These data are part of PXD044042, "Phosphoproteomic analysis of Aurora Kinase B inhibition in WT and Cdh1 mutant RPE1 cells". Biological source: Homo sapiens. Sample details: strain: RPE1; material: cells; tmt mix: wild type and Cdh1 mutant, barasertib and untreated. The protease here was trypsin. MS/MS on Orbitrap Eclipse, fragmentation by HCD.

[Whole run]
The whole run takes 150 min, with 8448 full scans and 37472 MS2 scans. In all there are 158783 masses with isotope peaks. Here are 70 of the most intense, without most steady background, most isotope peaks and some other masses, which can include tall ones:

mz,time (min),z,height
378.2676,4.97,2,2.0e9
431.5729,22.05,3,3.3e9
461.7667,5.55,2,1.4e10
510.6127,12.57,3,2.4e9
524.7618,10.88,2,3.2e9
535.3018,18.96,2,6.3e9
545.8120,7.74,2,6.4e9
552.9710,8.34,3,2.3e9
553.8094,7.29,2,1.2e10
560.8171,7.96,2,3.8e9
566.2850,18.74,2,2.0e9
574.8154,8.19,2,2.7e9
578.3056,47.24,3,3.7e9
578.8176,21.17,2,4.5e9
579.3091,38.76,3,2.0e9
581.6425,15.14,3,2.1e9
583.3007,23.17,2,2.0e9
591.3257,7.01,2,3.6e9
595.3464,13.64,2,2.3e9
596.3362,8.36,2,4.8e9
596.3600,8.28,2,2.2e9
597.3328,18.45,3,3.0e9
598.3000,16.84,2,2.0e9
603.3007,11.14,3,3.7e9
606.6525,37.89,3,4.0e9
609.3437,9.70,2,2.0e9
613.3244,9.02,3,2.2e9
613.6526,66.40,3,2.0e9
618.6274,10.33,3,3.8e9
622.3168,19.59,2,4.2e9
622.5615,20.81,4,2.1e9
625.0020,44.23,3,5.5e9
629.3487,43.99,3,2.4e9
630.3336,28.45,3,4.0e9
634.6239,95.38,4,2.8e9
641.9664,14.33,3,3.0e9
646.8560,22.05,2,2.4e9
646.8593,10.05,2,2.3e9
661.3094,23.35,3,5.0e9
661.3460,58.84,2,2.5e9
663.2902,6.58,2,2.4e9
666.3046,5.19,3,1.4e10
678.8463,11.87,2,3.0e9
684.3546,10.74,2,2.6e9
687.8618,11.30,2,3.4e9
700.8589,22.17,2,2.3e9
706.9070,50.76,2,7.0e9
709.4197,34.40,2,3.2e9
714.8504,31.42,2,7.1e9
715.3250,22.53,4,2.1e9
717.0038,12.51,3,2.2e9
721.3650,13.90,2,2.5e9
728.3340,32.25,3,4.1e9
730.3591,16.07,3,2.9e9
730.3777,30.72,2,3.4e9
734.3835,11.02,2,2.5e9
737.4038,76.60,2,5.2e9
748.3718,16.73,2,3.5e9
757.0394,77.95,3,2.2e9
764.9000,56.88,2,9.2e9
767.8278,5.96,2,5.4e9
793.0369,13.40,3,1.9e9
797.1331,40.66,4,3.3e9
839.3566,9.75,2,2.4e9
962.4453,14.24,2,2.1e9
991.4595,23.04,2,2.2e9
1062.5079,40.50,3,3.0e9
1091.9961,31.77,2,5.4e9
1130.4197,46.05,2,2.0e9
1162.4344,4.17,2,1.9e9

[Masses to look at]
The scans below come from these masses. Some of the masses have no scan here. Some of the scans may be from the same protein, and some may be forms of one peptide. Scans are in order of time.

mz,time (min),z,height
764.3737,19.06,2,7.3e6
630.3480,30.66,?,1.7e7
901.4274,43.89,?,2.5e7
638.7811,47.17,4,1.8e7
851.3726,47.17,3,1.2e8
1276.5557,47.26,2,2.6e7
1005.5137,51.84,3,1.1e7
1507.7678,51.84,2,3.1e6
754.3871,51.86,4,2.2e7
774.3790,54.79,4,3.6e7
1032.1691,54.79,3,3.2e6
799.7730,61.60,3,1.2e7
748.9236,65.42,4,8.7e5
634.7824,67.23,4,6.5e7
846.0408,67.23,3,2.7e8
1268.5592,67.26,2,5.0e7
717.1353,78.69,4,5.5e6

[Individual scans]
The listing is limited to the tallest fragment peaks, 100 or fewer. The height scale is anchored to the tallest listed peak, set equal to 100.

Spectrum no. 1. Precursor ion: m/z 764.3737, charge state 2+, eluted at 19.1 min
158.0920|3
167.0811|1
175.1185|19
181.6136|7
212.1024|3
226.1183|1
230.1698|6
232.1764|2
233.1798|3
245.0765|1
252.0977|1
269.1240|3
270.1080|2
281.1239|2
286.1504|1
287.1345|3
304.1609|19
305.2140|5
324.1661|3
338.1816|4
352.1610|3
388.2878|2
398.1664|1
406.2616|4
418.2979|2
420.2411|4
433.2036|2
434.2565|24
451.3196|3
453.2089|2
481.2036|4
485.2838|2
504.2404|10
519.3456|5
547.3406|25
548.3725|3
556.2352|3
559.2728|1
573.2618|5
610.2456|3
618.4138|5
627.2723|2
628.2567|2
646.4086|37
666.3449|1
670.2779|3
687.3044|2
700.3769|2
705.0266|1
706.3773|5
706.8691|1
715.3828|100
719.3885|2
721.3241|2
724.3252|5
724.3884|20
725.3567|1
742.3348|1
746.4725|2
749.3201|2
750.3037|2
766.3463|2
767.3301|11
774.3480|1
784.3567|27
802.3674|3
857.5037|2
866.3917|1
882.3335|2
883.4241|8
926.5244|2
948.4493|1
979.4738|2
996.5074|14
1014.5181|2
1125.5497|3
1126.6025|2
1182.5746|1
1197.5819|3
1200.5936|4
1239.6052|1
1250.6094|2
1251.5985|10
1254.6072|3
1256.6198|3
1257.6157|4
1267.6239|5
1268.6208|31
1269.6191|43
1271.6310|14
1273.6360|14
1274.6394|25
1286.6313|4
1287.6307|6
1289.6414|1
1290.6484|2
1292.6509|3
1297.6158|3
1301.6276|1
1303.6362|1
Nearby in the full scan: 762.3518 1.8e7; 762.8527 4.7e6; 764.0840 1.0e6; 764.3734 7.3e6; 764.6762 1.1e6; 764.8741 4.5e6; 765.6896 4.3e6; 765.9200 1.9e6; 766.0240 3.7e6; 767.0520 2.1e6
Putative peptide: [TMTpro]-EIVPNS[Phospho]AEER (confidence 99%)
Assigned peaks: y1 = 175.1185 | y2 = 304.1609 | y3 = 433.2036 | y4 = 504.2404 | y7 = 882.3335 | b1 = 434.2565 | b2 = 547.3406 | b3 = 646.4086 | b5 = 857.5037 | y1-NH3 = 158.0920 | y2-H2O = 286.1504 | y2-NH3 = 287.1345 | y5-H3PO4 = 573.2618 | y6-H3PO4 = 687.3044 | y7-H3PO4 = 784.3567 | y8-H3PO4 = 883.4241 | y9-H3PO4 = 996.5074 | b6-H3PO4 = 926.5244 | b8-H3PO4 = 1126.6025 | a1 = 406.2616 | a2 = 519.3456 | a3 = 618.4138 | parent-H3PO4²⁺ = 715.3828 | internal PN = 212.1024 | cleaved tag = 305.2140

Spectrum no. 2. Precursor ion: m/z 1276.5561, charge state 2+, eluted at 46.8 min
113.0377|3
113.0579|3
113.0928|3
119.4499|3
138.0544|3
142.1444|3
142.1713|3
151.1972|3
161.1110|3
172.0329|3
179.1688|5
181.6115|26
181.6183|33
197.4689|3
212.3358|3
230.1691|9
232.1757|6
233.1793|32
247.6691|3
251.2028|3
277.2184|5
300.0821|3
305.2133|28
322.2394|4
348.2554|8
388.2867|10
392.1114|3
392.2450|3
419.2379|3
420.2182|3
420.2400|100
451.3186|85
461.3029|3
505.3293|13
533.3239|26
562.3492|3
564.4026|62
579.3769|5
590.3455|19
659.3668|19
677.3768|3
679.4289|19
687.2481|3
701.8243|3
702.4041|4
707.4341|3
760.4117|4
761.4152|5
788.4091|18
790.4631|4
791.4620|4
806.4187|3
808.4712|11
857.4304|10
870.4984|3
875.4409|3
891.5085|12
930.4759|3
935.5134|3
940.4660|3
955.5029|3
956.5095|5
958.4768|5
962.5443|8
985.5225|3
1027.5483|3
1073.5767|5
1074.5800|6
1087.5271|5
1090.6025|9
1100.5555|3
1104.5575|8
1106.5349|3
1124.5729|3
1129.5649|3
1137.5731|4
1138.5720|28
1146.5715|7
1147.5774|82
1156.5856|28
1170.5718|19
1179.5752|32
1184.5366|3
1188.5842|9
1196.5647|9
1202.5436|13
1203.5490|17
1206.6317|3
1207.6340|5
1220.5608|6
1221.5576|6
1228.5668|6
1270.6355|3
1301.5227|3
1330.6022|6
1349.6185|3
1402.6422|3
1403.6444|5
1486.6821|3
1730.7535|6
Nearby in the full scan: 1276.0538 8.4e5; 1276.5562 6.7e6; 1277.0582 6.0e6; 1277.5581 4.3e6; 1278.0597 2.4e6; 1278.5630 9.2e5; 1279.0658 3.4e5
Putative peptide: [TMTpro]-DIGSES[Phospho]T[Phospho]EDQAM[Oxidation]EDIK[TMTpro] (confidence 98%)
Assigned peaks: y1 = 451.3186 | y2 = 564.4026 | y3 = 679.4289 | y4 = 808.4712 | y5 = 955.5029 | b1 = 420.2400 | b2 = 533.3239 | b3 = 590.3455 | b4 = 677.3768 | b5 = 806.4187 | y4-H2O = 790.4631 | y5-CH4SO = 891.5085 | y6-CH4SO = 962.5443 | y7-CH4SO = 1090.6025 | y7-NH3 = 1137.5731 | b4-H2O = 659.3668 | b5-H2O = 788.4091 | b6-H3PO4 = 875.4409 | a1 = 392.2450 | a2 = 505.3293 | a3 = 562.3492 | internal M[Oxidation]ED = 392.1114 | cleaved tag = 305.2133

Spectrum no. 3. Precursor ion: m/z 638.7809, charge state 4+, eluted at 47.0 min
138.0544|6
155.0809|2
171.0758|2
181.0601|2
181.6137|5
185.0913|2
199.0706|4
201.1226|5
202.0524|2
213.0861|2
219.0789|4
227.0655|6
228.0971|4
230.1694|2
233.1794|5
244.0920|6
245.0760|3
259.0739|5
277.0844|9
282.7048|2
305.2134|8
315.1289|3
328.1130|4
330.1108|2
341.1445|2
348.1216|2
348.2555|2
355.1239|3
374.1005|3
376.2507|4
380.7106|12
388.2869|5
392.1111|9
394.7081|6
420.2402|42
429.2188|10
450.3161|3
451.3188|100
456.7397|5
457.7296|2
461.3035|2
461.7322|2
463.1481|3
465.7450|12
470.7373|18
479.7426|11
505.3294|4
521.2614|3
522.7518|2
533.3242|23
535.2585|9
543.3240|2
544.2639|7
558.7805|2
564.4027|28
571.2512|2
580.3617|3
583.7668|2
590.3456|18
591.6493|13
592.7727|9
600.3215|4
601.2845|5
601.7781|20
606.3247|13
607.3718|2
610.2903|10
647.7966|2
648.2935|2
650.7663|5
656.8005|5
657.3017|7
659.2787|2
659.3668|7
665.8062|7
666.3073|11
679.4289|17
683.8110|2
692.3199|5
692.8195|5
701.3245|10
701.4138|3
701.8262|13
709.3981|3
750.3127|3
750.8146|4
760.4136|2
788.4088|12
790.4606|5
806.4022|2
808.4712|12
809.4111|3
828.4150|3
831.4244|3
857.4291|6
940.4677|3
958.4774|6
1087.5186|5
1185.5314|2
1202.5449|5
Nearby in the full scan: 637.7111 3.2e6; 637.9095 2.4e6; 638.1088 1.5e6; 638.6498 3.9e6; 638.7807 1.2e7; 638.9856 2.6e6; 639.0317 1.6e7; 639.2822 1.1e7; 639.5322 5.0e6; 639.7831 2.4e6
The same neutral mass as scan 2, in a different charge state and at about the same time. A modification may sit on another residue here, which would move the fragments between the two sites. The peaks in common include scan 2's b1, b2, b3, y1, y2, y3 and y4.
Putative peptide: [TMTpro]-DIGS[Phospho]ES[Phospho]TEDQAM[Oxidation]EDIK[TMTpro] (confidence 65%); or [TMTpro]-DIGS[Phospho]EST[Phospho]EDQAM[Oxidation]EDIK[TMTpro] (confidence 30%)
These differ only in where the modification sits.
Assigned peaks (best match): y1 = 451.3188 | y2 = 564.4027 | y2²⁺ = 282.7048 | y3 = 679.4289 | y4 = 808.4712 | b1 = 420.2402 | b2 = 533.3242 | b3 = 590.3456 | y4-H2O = 790.4606 | b4-H3PO4 = 659.3668 | b5-H3PO4 = 788.4088 | a2 = 505.3294 | internal DQA = 315.1289 | internal AM[Oxidation]E-H2O = 330.1108 | internal AM[Oxidation]E = 348.1216 | internal M[Oxidation]ED-H2O = 374.1005 | internal M[Oxidation]ED = 392.1111 | internal AM[Oxidation]ED = 463.1481 | cleaved tag = 305.2134

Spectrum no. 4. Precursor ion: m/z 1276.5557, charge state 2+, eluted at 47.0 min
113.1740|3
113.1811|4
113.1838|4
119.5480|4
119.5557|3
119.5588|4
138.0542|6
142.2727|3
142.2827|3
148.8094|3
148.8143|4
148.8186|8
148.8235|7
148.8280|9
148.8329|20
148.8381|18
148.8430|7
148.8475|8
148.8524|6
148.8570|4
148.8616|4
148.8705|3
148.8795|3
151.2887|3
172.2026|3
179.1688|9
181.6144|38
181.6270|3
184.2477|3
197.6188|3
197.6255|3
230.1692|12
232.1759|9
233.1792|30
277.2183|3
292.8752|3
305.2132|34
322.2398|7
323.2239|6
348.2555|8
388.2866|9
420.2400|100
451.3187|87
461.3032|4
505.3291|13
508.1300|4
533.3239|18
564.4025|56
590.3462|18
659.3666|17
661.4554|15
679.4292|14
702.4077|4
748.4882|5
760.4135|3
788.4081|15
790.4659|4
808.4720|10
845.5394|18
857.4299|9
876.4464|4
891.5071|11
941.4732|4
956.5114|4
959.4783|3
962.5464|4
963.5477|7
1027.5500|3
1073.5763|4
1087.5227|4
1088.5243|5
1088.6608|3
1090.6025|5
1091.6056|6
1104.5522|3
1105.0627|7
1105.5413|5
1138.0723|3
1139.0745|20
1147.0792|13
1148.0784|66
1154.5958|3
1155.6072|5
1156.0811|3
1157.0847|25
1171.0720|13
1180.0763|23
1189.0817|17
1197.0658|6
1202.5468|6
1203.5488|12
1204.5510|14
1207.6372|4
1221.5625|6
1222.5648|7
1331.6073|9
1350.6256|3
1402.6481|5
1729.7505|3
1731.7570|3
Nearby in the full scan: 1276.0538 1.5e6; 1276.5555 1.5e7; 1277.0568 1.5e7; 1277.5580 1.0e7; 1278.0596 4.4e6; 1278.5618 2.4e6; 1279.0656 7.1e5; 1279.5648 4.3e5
Putative peptide: [TMTpro]-DIGS[Phospho]ES[Phospho]TEDQAM[Oxidation]EDIK[TMTpro] (confidence 50%); or [TMTpro]-DIGS[Phospho]EST[Phospho]EDQAM[Oxidation]EDIK[TMTpro] (confidence 40%); or [TMTpro]-DIGSES[Phospho]T[Phospho]EDQAM[Oxidation]EDIK[TMTpro] (confidence 10%)
These differ only in where the modification sits.
Assigned peaks (best match): y1 = 451.3187 | y2 = 564.4025 | y3 = 679.4292 | y4 = 808.4720 | y7 = 1154.5958 | b1 = 420.2400 | b2 = 533.3239 | b3 = 590.3462 | y4-H2O = 790.4659 | y5-CH4SO = 891.5071 | y6-CH4SO = 962.5464 | y7-CH4SO = 1090.6025 | y12-CH4SO = 1731.7570 | b4-H3PO4 = 659.3666 | b5-H3PO4 = 788.4081 | a2 = 505.3291 | cleaved tag = 305.2132 | y7-CH4SO iso1 = 1091.6056

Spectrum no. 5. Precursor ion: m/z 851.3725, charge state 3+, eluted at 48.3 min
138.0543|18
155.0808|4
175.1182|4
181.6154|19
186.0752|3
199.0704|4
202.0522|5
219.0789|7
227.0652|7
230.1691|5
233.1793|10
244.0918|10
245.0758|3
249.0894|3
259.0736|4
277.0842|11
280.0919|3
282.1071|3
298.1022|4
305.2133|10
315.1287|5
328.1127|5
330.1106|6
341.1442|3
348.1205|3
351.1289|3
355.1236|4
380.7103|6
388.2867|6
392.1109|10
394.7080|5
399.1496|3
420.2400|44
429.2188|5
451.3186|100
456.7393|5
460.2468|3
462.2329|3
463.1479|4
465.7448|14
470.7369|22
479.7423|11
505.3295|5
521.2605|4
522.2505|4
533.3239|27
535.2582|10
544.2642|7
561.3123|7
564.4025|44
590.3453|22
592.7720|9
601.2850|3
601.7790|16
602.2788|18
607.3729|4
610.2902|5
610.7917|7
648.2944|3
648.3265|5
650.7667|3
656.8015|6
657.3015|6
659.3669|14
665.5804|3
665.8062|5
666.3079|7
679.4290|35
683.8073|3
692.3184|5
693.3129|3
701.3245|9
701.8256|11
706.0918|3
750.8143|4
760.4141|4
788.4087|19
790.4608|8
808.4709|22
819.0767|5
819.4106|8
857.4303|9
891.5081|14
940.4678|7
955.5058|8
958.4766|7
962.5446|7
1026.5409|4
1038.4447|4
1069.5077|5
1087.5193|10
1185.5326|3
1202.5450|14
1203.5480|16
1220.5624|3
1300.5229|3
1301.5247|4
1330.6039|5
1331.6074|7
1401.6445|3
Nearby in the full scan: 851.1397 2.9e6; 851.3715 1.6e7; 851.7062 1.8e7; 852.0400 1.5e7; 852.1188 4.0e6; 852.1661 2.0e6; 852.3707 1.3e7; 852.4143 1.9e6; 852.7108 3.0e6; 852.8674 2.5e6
The same neutral mass as scan 2, in a different charge state. A modification may sit on another residue here, which would move the fragments between the two sites. Shared peaks include that scan's b1, b2, b3, y1, y2, y3, y4 and y5.
Putative peptide: [TMTpro]-DIGS[Phospho]ES[Phospho]TEDQAM[Oxidation]EDIK[TMTpro] (confidence 55%); or [TMTpro]-DIGS[Phospho]EST[Phospho]EDQAM[Oxidation]EDIK[TMTpro] (confidence 40%)
These differ only in where the modification sits.
Assigned peaks (best match): y1 = 451.3186 | y2 = 564.4025 | y3 = 679.4290 | y4 = 808.4709 | y5 = 955.5058 | y6 = 1026.5409 | b1 = 420.2400 | b2 = 533.3239 | b3 = 590.3453 | y4-H2O = 790.4608 | y5-CH4SO = 891.5081 | y6-CH4SO = 962.5446 | b4-H3PO4 = 659.3669 | b5-H3PO4 = 788.4087 | b9-H3PO4 = 1300.5229 | a2 = 505.3295 | internal DQA = 315.1287 | internal AM[Oxidation]E-H2O = 330.1106 | internal AM[Oxidation]E = 348.1205 | internal M[Oxidation]ED = 392.1109 | internal AM[Oxidation]ED = 463.1479 | cleaved tag = 305.2133 | b9-H3PO4 iso1 = 1301.5247

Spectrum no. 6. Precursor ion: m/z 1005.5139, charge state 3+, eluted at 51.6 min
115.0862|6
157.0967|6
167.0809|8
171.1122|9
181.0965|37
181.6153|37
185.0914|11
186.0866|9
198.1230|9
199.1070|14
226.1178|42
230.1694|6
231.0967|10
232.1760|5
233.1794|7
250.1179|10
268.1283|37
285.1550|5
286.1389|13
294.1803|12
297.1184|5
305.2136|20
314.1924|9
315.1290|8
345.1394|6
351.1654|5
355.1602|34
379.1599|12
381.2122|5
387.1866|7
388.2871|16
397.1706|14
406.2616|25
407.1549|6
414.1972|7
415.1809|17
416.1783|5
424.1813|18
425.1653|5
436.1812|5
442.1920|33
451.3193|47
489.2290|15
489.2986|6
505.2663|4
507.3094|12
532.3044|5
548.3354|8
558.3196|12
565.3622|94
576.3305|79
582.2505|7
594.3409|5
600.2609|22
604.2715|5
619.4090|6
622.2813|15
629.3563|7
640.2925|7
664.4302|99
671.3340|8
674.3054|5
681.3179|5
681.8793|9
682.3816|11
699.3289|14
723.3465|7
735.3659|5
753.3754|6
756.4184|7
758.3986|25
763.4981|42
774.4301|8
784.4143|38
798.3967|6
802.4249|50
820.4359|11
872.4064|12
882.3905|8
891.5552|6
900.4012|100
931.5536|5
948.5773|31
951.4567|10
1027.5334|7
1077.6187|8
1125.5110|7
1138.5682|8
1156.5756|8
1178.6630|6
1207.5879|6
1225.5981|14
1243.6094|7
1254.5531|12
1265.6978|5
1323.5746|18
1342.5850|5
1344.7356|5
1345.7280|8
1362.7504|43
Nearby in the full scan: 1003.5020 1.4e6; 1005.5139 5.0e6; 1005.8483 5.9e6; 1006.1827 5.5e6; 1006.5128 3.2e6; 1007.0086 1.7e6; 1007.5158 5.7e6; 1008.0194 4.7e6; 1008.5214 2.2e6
Putative peptide: [TMTpro]-TTS[Phospho]PEPQESPTLPSTEGQVVNK[TMTpro] (confidence 98%)
Assigned peaks: y1 = 451.3193 | y2 = 565.3622 | y3 = 664.4302 | y4 = 763.4981 | y5 = 891.5552 | y6 = 948.5773 | y7 = 1077.6187 | y8 = 1178.6630 | y9 = 1265.6978 | y10 = 1362.7504 | y10²⁺ = 681.8793 | b1 = 406.2616 | b2 = 507.3094 | b3 = 674.3054 | b5 = 900.4012 | b7 = 1125.5110 | b8 = 1254.5531 | y2-NH3 = 548.3354 | y6-NH3 = 931.5536 | y10-H2O = 1344.7356 | y10-NH3 = 1345.7280 | b2-H2O = 489.2986 | b3-H3PO4 = 576.3305 | b5-H3PO4 = 802.4249 | b5-H2O = 882.3905 | b7-H3PO4 = 1027.5334 | b8-H3PO4 = 1156.5756 | b9-H3PO4 = 1243.6094 | b9-H2O = 1323.5746 | a5 = 872.4064 | internal SP-CO = 157.0967 | internal SP-H2O = 167.0809 | internal PT-CO = 171.1122 | internal PT-H2O = 181.0965 | internal SP = 185.0914 | internal GQ = 186.0866 | internal PQ-CO = 198.1230 | internal PT = 199.1070 | internal PQ = 226.1178 | internal TE = 231.0967 | internal SPT-H2O = 268.1283 | internal GQV = 285.1550 | internal SPT = 286.1389 | internal EGQ-H2O = 297.1184 | internal EGQ = 315.1290 | internal QES = 345.1394 | internal EPQ = 355.1602 | internal EGQV = 414.1972 | internal ESPT = 415.1809 | internal TEGQ = 416.1783 | internal PQES = 442.1920 | internal PSTEGQ = 600.2609 | internal PQESPT = 640.2925 | cleaved tag = 305.2136 | y10²⁺ iso1 = 682.3816

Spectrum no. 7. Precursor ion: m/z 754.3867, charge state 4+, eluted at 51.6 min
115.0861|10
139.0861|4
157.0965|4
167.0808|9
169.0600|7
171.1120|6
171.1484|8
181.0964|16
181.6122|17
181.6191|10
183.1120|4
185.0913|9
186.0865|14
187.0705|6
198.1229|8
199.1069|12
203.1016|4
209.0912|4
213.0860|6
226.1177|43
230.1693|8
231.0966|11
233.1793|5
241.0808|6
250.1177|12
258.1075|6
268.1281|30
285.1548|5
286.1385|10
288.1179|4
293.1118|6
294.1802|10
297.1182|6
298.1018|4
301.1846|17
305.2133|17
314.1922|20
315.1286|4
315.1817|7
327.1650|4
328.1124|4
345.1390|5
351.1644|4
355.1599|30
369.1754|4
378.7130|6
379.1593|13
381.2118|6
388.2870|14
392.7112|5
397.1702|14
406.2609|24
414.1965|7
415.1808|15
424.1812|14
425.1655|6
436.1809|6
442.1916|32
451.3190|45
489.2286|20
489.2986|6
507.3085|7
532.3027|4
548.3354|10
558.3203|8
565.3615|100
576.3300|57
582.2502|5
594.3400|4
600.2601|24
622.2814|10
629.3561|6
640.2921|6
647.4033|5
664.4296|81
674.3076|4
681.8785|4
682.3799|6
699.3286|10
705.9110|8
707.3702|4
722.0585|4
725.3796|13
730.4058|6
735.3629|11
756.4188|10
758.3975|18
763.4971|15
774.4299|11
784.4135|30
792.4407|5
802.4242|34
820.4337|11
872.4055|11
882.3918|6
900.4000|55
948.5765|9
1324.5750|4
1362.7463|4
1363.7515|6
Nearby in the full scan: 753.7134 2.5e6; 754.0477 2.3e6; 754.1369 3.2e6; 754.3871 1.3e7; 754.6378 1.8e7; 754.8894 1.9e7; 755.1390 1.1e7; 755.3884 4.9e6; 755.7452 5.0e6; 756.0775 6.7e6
The same neutral mass as scan 6, at another charge and at about the same time. Shared peaks include scan 6's b5, y1, y2, y3, y4, y6, y10 and y10²⁺.
Putative peptide: [TMTpro]-TTS[Phospho]PEPQESPTLPSTEGQVVNK[TMTpro] (confidence 85%)
Assigned peaks: y1 = 451.3190 | y2 = 565.3615 | y3 = 664.4296 | y4 = 763.4971 | y6 = 948.5765 | y10 = 1362.7463 | y10²⁺ = 681.8785 | b1 = 406.2609 | b2 = 507.3085 | b3 = 674.3076 | b5 = 900.4000 | y2-NH3 = 548.3354 | y3-NH3 = 647.4033 | b2-H2O = 489.2986 | b3-H3PO4 = 576.3300 | b5-H3PO4 = 802.4242 | b5-H2O = 882.3918 | a5 = 872.4055 | internal SPT-H2O = 268.1281 | internal GQV = 285.1548 | internal SPT = 286.1385 | internal TEG = 288.1179 | internal EGQ-H2O = 297.1182 | internal EGQ = 315.1286 | internal QES = 345.1390 | internal EPQ = 355.1599 | internal EGQV = 414.1965 | internal ESPT = 415.1808 | internal PQES = 442.1916 | internal PSTEGQ = 600.2601 | internal PQESPT = 640.2921 | cleaved tag = 305.2133 | y10 iso1 = 1363.7515

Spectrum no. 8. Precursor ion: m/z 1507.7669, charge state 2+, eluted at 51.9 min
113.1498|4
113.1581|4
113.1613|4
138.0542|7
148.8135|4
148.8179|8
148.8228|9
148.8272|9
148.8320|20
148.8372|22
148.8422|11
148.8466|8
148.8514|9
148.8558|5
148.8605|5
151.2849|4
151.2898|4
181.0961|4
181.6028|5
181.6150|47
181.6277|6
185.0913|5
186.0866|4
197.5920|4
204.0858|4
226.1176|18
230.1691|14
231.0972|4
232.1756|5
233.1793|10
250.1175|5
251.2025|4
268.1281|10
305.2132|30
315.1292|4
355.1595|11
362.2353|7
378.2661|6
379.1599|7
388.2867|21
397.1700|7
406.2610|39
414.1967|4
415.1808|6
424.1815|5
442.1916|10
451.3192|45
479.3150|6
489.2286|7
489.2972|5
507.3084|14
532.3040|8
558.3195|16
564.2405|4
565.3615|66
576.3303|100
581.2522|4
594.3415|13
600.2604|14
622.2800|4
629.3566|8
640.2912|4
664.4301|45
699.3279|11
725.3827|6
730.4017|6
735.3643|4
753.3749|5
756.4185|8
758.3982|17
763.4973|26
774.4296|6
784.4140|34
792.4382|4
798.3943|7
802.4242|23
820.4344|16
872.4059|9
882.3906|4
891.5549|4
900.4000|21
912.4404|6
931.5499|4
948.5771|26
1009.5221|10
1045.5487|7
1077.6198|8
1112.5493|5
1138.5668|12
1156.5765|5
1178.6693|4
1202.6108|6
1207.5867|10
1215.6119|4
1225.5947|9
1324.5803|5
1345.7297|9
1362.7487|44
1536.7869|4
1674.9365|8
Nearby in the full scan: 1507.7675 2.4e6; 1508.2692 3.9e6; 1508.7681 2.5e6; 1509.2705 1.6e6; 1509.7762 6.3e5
Same neutral mass as scan 6, in a different charge state and at about the same time. A modification may sit on another residue here, which would move the fragments between the two sites. Recurring here: scan 6's y2, y3, y4, y5, y6, y7, y8 and y10.
Putative peptide: [TMTpro]-TTSPEPQES[Phospho]PTLPSTEGQVVNK[TMTpro] (confidence 85%); or [TMTpro]-TTS[Phospho]PEPQESPTLPSTEGQVVNK[TMTpro] (confidence 10%)
These differ only in where the modification sits.
Assigned peaks (best match): y1 = 451.3192 | y2 = 565.3615 | y3 = 664.4301 | y4 = 763.4973 | y5 = 891.5549 | y6 = 948.5771 | y7 = 1077.6198 | y8 = 1178.6693 | y10 = 1362.7487 | b1 = 406.2610 | b2 = 507.3084 | b3 = 594.3415 | b5 = 820.4344 | b7 = 1045.5487 | y6-NH3 = 931.5499 | y10-NH3 = 1345.7297 | b2-H2O = 489.2972 | b3-H2O = 576.3303 | b5-H2O = 802.4242 | b8-H2O = 1156.5765 | a1 = 378.2661 | a2 = 479.3150 | a5 = 792.4382 | internal SP = 185.0913 | internal GQ = 186.0866 | internal PQ = 226.1176 | internal TE = 231.0972 | internal EGQ = 315.1292 | internal EPQ = 355.1595 | internal EGQV = 414.1967 | internal TSPE = 415.1808 | internal PEPQE = 581.2522 | internal PSTEGQ = 600.2604 | cleaved tag = 305.2132

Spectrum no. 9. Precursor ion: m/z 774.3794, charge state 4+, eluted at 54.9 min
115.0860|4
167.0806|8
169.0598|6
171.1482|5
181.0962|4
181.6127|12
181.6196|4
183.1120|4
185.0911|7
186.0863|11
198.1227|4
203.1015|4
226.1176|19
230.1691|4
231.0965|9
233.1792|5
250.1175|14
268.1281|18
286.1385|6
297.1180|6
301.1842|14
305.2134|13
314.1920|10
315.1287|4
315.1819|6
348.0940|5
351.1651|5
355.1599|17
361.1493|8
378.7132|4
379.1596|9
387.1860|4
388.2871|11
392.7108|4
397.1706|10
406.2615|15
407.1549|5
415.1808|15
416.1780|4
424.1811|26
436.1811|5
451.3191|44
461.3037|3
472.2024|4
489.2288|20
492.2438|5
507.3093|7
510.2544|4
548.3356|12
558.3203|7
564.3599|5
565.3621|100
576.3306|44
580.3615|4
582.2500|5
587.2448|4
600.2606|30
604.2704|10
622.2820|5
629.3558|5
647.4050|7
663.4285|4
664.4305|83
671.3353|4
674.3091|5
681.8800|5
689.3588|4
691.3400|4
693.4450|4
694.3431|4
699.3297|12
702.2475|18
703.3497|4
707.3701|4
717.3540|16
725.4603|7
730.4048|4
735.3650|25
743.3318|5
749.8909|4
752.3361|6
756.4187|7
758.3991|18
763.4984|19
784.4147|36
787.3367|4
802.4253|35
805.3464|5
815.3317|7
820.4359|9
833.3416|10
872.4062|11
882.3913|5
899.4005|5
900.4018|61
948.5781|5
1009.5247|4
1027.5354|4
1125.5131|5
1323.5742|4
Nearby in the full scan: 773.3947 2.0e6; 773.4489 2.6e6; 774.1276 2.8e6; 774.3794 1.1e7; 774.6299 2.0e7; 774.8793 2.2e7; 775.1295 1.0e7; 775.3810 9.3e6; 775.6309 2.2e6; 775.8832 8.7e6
Compared with scan 6, this peptide measures about 79.97 Da heavier. Shared peaks include that scan's b5, b7, y1, y2, y3, y4, y6 and y10²⁺.
Putative peptide: [TMTpro]-TTS[Phospho]PEPQES[Phospho]PTLPSTEGQVVNK[TMTpro] (confidence 95%)
Assigned peaks: y1 = 451.3191 | y2 = 565.3621 | y3 = 664.4305 | y4 = 763.4984 | y6 = 948.5781 | y10²⁺ = 681.8800 | b1 = 406.2615 | b2 = 507.3093 | b3 = 674.3091 | b5 = 900.4018 | b7 = 1125.5131 | y2-NH3 = 548.3356 | y3-NH3 = 647.4050 | b3-H3PO4 = 576.3306 | b5-H3PO4 = 802.4253 | b5-H2O = 882.3913 | b7-H3PO4 = 1027.5354 | b9-H3PO4 = 1323.5742 | a5 = 872.4062 | internal PS-H2O = 167.0806 | internal PS = 185.0911 | internal GQ = 186.0863 | internal PQ-CO = 198.1227 | internal TE-CO = 203.1015 | internal PQ = 226.1176 | internal TE = 231.0965 | internal PST-H2O = 268.1281 | internal PST = 286.1385 | internal EGQ-H2O = 297.1180 | internal EGQ = 315.1287 | internal EPQ = 355.1599 | internal PSTE = 415.1808 | internal TEGQ = 416.1780 | internal PSTEG = 472.2024 | internal PSTEGQ = 600.2606 | cleaved tag = 305.2134

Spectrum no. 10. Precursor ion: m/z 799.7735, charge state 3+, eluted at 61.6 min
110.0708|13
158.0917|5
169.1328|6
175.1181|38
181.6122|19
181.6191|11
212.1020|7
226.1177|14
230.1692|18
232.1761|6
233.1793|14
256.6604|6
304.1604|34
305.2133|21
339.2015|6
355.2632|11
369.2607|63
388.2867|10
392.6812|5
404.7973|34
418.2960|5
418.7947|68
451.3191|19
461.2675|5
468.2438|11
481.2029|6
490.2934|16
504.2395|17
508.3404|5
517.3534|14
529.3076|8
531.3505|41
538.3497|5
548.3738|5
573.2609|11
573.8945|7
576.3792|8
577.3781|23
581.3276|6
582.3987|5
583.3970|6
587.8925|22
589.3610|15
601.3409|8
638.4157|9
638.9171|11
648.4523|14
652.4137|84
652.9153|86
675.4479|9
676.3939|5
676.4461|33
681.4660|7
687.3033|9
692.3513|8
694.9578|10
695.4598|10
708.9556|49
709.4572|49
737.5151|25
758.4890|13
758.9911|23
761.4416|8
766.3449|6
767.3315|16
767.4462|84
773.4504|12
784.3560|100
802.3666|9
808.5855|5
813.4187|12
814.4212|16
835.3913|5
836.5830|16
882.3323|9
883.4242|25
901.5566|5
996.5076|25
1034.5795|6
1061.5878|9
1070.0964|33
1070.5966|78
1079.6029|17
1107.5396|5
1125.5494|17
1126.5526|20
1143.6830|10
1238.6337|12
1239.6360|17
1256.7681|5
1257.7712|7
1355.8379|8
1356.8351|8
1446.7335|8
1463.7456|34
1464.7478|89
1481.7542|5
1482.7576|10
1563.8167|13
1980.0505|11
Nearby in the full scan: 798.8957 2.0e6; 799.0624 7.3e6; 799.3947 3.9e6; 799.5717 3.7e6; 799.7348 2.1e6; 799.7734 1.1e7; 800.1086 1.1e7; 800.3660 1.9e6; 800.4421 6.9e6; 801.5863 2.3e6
Compared with scan 1, this peptide measures about 869.57 Da heavier. The peaks in common include scan 1's y1, y2, y4 and y7.
Putative peptide: [TMTpro]-K[TMTpro]VPQLEIVPNS[Phospho]AEER (confidence 99%)
Assigned peaks: y1 = 175.1181 | y2 = 304.1604 | y4 = 504.2395 | y7 = 882.3323 | b1 = 737.5151 | b1²⁺ = 369.2607 | b2 = 836.5830 | b2²⁺ = 418.7947 | b4²⁺ = 531.3505 | b5²⁺ = 587.8925 | b6²⁺ = 652.4137 | b7²⁺ = 708.9556 | b8²⁺ = 758.4890 | y1-NH3 = 158.0917 | y5-H3PO4 = 573.2609 | y6-H3PO4 = 687.3033 | y7-H3PO4 = 784.3560 | y7-H3PO4²⁺ = 392.6812 | y8-H3PO4 = 883.4242 | y9-H3PO4 = 996.5076 | y10-H3PO4 = 1125.5494 | y11-H3PO4 = 1238.6337 | y13-H3PO4 = 1463.7456 | a2 = 808.5855 | internal PQL = 339.2015 | internal PQLE = 468.2438 | internal PQLEI = 581.3276 | cleaved tag = 305.2133 | b6²⁺ iso1 = 652.9153 | b7²⁺ iso1 = 709.4572 | b8²⁺ iso1 = 758.9911 | y10-H3PO4 iso1 = 1126.5526 | y11-H3PO4 iso1 = 1239.6360

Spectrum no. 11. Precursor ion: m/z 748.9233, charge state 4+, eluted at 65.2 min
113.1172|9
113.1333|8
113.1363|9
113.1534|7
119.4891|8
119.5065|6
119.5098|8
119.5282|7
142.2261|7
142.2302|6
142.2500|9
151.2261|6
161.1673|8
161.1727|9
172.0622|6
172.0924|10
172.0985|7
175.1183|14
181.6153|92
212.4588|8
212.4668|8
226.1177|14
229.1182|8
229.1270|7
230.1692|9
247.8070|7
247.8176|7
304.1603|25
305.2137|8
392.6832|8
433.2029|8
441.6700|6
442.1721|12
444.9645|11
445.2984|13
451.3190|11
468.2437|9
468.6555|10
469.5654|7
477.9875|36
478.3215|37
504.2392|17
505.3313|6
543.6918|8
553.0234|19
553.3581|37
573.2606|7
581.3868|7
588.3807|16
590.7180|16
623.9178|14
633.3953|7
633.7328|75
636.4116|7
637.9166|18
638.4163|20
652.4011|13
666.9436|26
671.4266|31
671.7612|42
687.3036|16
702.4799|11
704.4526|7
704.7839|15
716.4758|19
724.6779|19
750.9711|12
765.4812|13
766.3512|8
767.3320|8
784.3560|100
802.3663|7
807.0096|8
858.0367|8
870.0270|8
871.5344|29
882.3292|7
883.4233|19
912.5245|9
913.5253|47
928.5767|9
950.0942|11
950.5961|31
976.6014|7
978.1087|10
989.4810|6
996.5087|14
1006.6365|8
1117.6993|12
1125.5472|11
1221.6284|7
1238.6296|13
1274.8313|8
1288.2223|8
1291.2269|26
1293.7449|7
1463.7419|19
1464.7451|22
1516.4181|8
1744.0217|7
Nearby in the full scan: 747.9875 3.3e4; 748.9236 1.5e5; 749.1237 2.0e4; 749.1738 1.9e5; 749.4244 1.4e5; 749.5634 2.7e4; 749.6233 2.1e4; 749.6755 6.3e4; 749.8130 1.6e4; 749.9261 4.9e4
Against scan 10, this peptide measures about 595.37 Da heavier. Shared peaks include that scan's y1, y2, y4 and y7. Moved by the same mass, divided by the ion's charge: scan 10's b1²⁺ to 666.9436 (b3²⁺ here), b2²⁺ to 716.4758 (b4²⁺ here), b6²⁺ to 950.0942 (b8²⁺ here), b7²⁺ to 1006.6365 (b9²⁺ here).
Putative peptide: [TMTpro]-K[TMTpro]YK[TMTpro]VPQLEIVPNS[Phospho]AEER (confidence 99%)
Assigned peaks: y1 = 175.1183 | y2 = 304.1603 | y3 = 433.2029 | y4 = 504.2392 | y7 = 882.3292 | y7²⁺ = 441.6700 | b3²⁺ = 666.9436 | b3³⁺ = 444.9645 | b4²⁺ = 716.4758 | b4³⁺ = 477.9875 | b6³⁺ = 553.0234 | b7³⁺ = 590.7180 | b8²⁺ = 950.0942 | b8³⁺ = 633.7328 | b9²⁺ = 1006.6365 | b9³⁺ = 671.4266 | b10³⁺ = 704.4526 | y5-H3PO4 = 573.2606 | y6-H3PO4 = 687.3036 | y7-H3PO4 = 784.3560 | y7-H3PO4²⁺ = 392.6832 | y8-H3PO4 = 883.4233 | y9-H3PO4 = 996.5087 | y10-H3PO4 = 1125.5472 | y11-H3PO4 = 1238.6296 | y13-H3PO4 = 1463.7419 | internal PQLE = 468.2437 | cleaved tag = 305.2137 | b3³⁺ iso1 = 445.2984 | b4³⁺ iso1 = 478.3215 | b6³⁺ iso1 = 553.3581 | b9³⁺ iso1 = 671.7612 | b10³⁺ iso1 = 704.7839 | y13-H3PO4 iso1 = 1464.7451

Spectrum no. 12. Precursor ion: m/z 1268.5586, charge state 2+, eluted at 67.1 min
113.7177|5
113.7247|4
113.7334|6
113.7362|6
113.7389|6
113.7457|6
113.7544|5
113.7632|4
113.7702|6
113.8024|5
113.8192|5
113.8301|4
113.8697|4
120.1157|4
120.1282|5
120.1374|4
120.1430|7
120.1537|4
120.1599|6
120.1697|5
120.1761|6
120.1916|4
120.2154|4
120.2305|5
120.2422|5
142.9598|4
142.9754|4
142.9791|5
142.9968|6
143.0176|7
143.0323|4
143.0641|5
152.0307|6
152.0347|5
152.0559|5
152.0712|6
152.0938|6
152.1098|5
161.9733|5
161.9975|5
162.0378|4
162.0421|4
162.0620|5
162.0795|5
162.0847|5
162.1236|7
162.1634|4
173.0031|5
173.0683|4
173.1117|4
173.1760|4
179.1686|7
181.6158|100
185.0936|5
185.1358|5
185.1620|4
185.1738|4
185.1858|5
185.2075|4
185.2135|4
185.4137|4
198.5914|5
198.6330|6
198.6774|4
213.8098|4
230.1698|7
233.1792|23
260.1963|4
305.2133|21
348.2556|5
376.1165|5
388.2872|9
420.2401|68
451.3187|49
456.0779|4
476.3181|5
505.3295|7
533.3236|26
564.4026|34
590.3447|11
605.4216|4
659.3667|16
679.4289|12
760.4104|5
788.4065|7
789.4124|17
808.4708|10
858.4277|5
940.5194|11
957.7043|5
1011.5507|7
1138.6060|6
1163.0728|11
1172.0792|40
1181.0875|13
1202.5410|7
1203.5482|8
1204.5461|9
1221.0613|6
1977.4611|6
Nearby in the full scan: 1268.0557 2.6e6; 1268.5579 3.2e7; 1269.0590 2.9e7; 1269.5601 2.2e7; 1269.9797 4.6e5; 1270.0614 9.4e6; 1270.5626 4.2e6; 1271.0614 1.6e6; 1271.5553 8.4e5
Relative to scan 2, the neutral mass is about 15.99 Da lighter. Recurring here: scan 2's b1, b2, b3, y1, y2, y3 and y4.
Putative peptide: [TMTpro]-DIGS[Phospho]ES[Phospho]TEDQAMEDIK[TMTpro] (confidence 65%); or [TMTpro]-DIGS[Phospho]EST[Phospho]EDQAMEDIK[TMTpro] (confidence 30%); or [TMTpro]-DIGSES[Phospho]T[Phospho]EDQAMEDIK[TMTpro] (confidence 5%)
These differ only in where the modification sits.
Assigned peaks (best match): y1 = 451.3187 | y2 = 564.4026 | y3 = 679.4289 | y4 = 808.4708 | y7 = 1138.6060 | b1 = 420.2401 | b2 = 533.3236 | b3 = 590.3447 | b4-H3PO4 = 659.3667 | b5-H3PO4 = 788.4065 | a2 = 505.3295 | internal MED = 376.1165 | cleaved tag = 305.2133

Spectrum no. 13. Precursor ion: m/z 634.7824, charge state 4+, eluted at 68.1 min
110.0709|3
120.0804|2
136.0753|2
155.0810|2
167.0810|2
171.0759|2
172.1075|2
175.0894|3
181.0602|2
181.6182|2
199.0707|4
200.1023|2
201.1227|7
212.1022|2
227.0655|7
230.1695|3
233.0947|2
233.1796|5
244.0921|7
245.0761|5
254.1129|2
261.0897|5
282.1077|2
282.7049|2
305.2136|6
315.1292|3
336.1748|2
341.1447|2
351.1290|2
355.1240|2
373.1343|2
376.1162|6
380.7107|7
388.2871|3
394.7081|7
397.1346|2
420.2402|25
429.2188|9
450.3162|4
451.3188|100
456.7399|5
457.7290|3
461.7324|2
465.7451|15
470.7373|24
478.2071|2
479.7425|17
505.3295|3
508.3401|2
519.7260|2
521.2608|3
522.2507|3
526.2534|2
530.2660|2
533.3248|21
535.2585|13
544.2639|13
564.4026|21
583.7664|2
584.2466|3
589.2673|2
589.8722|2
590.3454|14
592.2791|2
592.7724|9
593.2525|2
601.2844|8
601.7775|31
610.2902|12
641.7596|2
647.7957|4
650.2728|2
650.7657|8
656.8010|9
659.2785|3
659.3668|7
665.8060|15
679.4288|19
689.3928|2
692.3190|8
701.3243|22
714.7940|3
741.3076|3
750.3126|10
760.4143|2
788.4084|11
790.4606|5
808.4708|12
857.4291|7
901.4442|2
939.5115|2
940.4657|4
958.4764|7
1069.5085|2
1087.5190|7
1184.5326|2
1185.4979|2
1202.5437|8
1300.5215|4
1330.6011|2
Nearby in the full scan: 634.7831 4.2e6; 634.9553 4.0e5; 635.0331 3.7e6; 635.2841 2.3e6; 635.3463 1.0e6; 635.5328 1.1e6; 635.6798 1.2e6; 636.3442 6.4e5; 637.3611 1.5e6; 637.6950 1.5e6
Compared with scan 2, this peptide measures about 16.00 Da lighter. Shared peaks include that scan's b1, b2, b3, y1, y2, y3 and y4. Moved by the same mass: that scan's y5 to 939.5115.
Putative peptide: [TMTpro]-DIGS[Phospho]ES[Phospho]TEDQAMEDIK[TMTpro] (confidence 85%); or [TMTpro]-DIGS[Phospho]EST[Phospho]EDQAMEDIK[TMTpro] (confidence 10%)
These differ only in where the modification sits.
Assigned peaks (best match): y1 = 451.3188 | y2 = 564.4026 | y2²⁺ = 282.7049 | y3 = 679.4288 | y4 = 808.4708 | y5 = 939.5115 | b1 = 420.2402 | b2 = 533.3248 | b3 = 590.3454 | y4-H2O = 790.4606 | b4-H3PO4 = 659.3668 | b5-H3PO4 = 788.4084 | b8-H3PO4 = 1185.4979 | b9-H3PO4 = 1300.5215 | a2 = 505.3295 | parent-H3PO4⁴⁺ = 610.2902 | internal DQA = 315.1292 | internal EDQ-H2O = 355.1240 | internal EDQ = 373.1343 | internal MED = 376.1162 | cleaved tag = 305.2136

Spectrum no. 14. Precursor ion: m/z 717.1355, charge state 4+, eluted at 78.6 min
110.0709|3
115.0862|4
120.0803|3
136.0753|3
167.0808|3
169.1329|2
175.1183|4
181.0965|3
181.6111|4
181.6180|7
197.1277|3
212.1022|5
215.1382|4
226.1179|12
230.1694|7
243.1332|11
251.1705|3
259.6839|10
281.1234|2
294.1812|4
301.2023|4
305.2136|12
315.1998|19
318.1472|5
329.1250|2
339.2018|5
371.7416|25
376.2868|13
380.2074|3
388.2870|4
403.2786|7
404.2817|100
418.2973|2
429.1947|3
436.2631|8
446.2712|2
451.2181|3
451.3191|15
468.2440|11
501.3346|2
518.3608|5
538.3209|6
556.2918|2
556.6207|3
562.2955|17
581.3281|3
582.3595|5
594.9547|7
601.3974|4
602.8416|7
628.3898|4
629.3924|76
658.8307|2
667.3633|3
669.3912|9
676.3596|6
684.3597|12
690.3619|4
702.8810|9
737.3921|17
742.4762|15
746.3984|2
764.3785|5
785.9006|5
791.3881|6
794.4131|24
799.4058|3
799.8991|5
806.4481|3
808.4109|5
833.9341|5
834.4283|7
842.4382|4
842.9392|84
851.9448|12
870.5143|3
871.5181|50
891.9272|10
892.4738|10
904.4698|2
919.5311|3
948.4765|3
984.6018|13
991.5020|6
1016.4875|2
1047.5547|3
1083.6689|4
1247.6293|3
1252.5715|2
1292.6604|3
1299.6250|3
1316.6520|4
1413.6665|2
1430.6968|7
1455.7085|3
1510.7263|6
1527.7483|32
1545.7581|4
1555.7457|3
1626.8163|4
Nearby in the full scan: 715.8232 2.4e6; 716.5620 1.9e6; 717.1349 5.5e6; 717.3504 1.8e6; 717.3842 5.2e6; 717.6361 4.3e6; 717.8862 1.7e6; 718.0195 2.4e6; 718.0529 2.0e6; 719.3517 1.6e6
Putative peptide: [TMTpro]-VPQLEIVPNS[Phospho]AEERLHSMK[TMTpro] (confidence 99%)
Assigned peaks: y1 = 451.3191 | y2 = 582.3595 | y3 = 669.3912 | y4 = 806.4481 | y5 = 919.5311 | y6²⁺ = 538.3209 | y7²⁺ = 602.8416 | y8²⁺ = 667.3633 | y9²⁺ = 702.8810 | y12²⁺ = 891.9272 | y12³⁺ = 594.9547 | b1 = 404.2817 | b2 = 501.3346 | b3 = 629.3924 | b4 = 742.4762 | b5 = 871.5181 | b6 = 984.6018 | b7 = 1083.6689 | y10-H3PO4²⁺ = 737.3921 | y11-H3PO4²⁺ = 794.4131 | y12-H3PO4²⁺ = 842.9392 | y13-H3PO4²⁺ = 892.4738 | a1 = 376.2868 | a3 = 601.3974 | internal VP-CO = 169.1329 | internal VP = 197.1277 | internal PN = 212.1022 | internal LE-CO = 215.1382 | internal PQ = 226.1179 | internal LE = 243.1332 | internal PQL = 339.2018 | internal PQLE = 468.2440 | internal PQLEI = 581.3281 | imm H = 110.0709 | cleaved tag = 305.2136

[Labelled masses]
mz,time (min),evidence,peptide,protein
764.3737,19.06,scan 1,[TMTpro]-EIVPNS[Phospho]AEER,"CSN1S1 of Bos taurus, a contaminant"
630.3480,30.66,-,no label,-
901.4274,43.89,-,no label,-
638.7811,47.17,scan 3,[TMTpro]-DIGS[Phospho]ES[Phospho]TEDQAM[Oxidation]EDIK[TMTpro] (site uncertain),"CSN1S1 of Bos taurus, a contaminant"
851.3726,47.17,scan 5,[TMTpro]-DIGS[Phospho]ES[Phospho]TEDQAM[Oxidation]EDIK[TMTpro] (site uncertain),"CSN1S1 of Bos taurus, a contaminant"
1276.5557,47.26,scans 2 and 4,[TMTpro]-DIGSES[Phospho]T[Phospho]EDQAM[Oxidation]EDIK[TMTpro],"CSN1S1 of Bos taurus, a contaminant"
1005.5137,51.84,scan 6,[TMTpro]-TTS[Phospho]PEPQESPTLPSTEGQVVNK[TMTpro],SMTN
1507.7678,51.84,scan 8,[TMTpro]-TTSPEPQES[Phospho]PTLPSTEGQVVNK[TMTpro] (site uncertain),SMTN
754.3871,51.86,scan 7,[TMTpro]-TTS[Phospho]PEPQESPTLPSTEGQVVNK[TMTpro],SMTN
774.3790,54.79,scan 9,[TMTpro]-TTS[Phospho]PEPQES[Phospho]PTLPSTEGQVVNK[TMTpro],SMTN
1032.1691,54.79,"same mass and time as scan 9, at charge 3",[TMTpro]-TTS[Phospho]PEPQES[Phospho]PTLPSTEGQVVNK[TMTpro],SMTN
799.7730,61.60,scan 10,[TMTpro]-K[TMTpro]VPQLEIVPNS[Phospho]AEER,"CSN1S1 of Bos taurus, a contaminant"
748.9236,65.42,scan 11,[TMTpro]-K[TMTpro]YK[TMTpro]VPQLEIVPNS[Phospho]AEER,"CSN1S1 of Bos taurus, a contaminant"
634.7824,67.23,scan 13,[TMTpro]-DIGS[Phospho]ES[Phospho]TEDQAMEDIK[TMTpro] (site uncertain),"CSN1S1 of Bos taurus, a contaminant"
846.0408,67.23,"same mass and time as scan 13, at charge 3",[TMTpro]-DIGS[Phospho]ES[Phospho]TEDQAMEDIK[TMTpro] (site uncertain),"CSN1S1 of Bos taurus, a contaminant"
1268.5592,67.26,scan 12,[TMTpro]-DIGS[Phospho]ES[Phospho]TEDQAMEDIK[TMTpro] (site uncertain),"CSN1S1 of Bos taurus, a contaminant"
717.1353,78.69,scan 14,[TMTpro]-VPQLEIVPNS[Phospho]AEERLHSMK[TMTpro],"CSN1S1 of Bos taurus, a contaminant"

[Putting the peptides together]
- Scans 1, 2, 3, 4, 5, 10, 11, 12, 13 and 14: 5 peptides of Alpha-S1-casein (CSN1S1, P02662, Bos taurus), a common contaminant. These scans cover residues 58-73 and 118-139 of its 214 residues.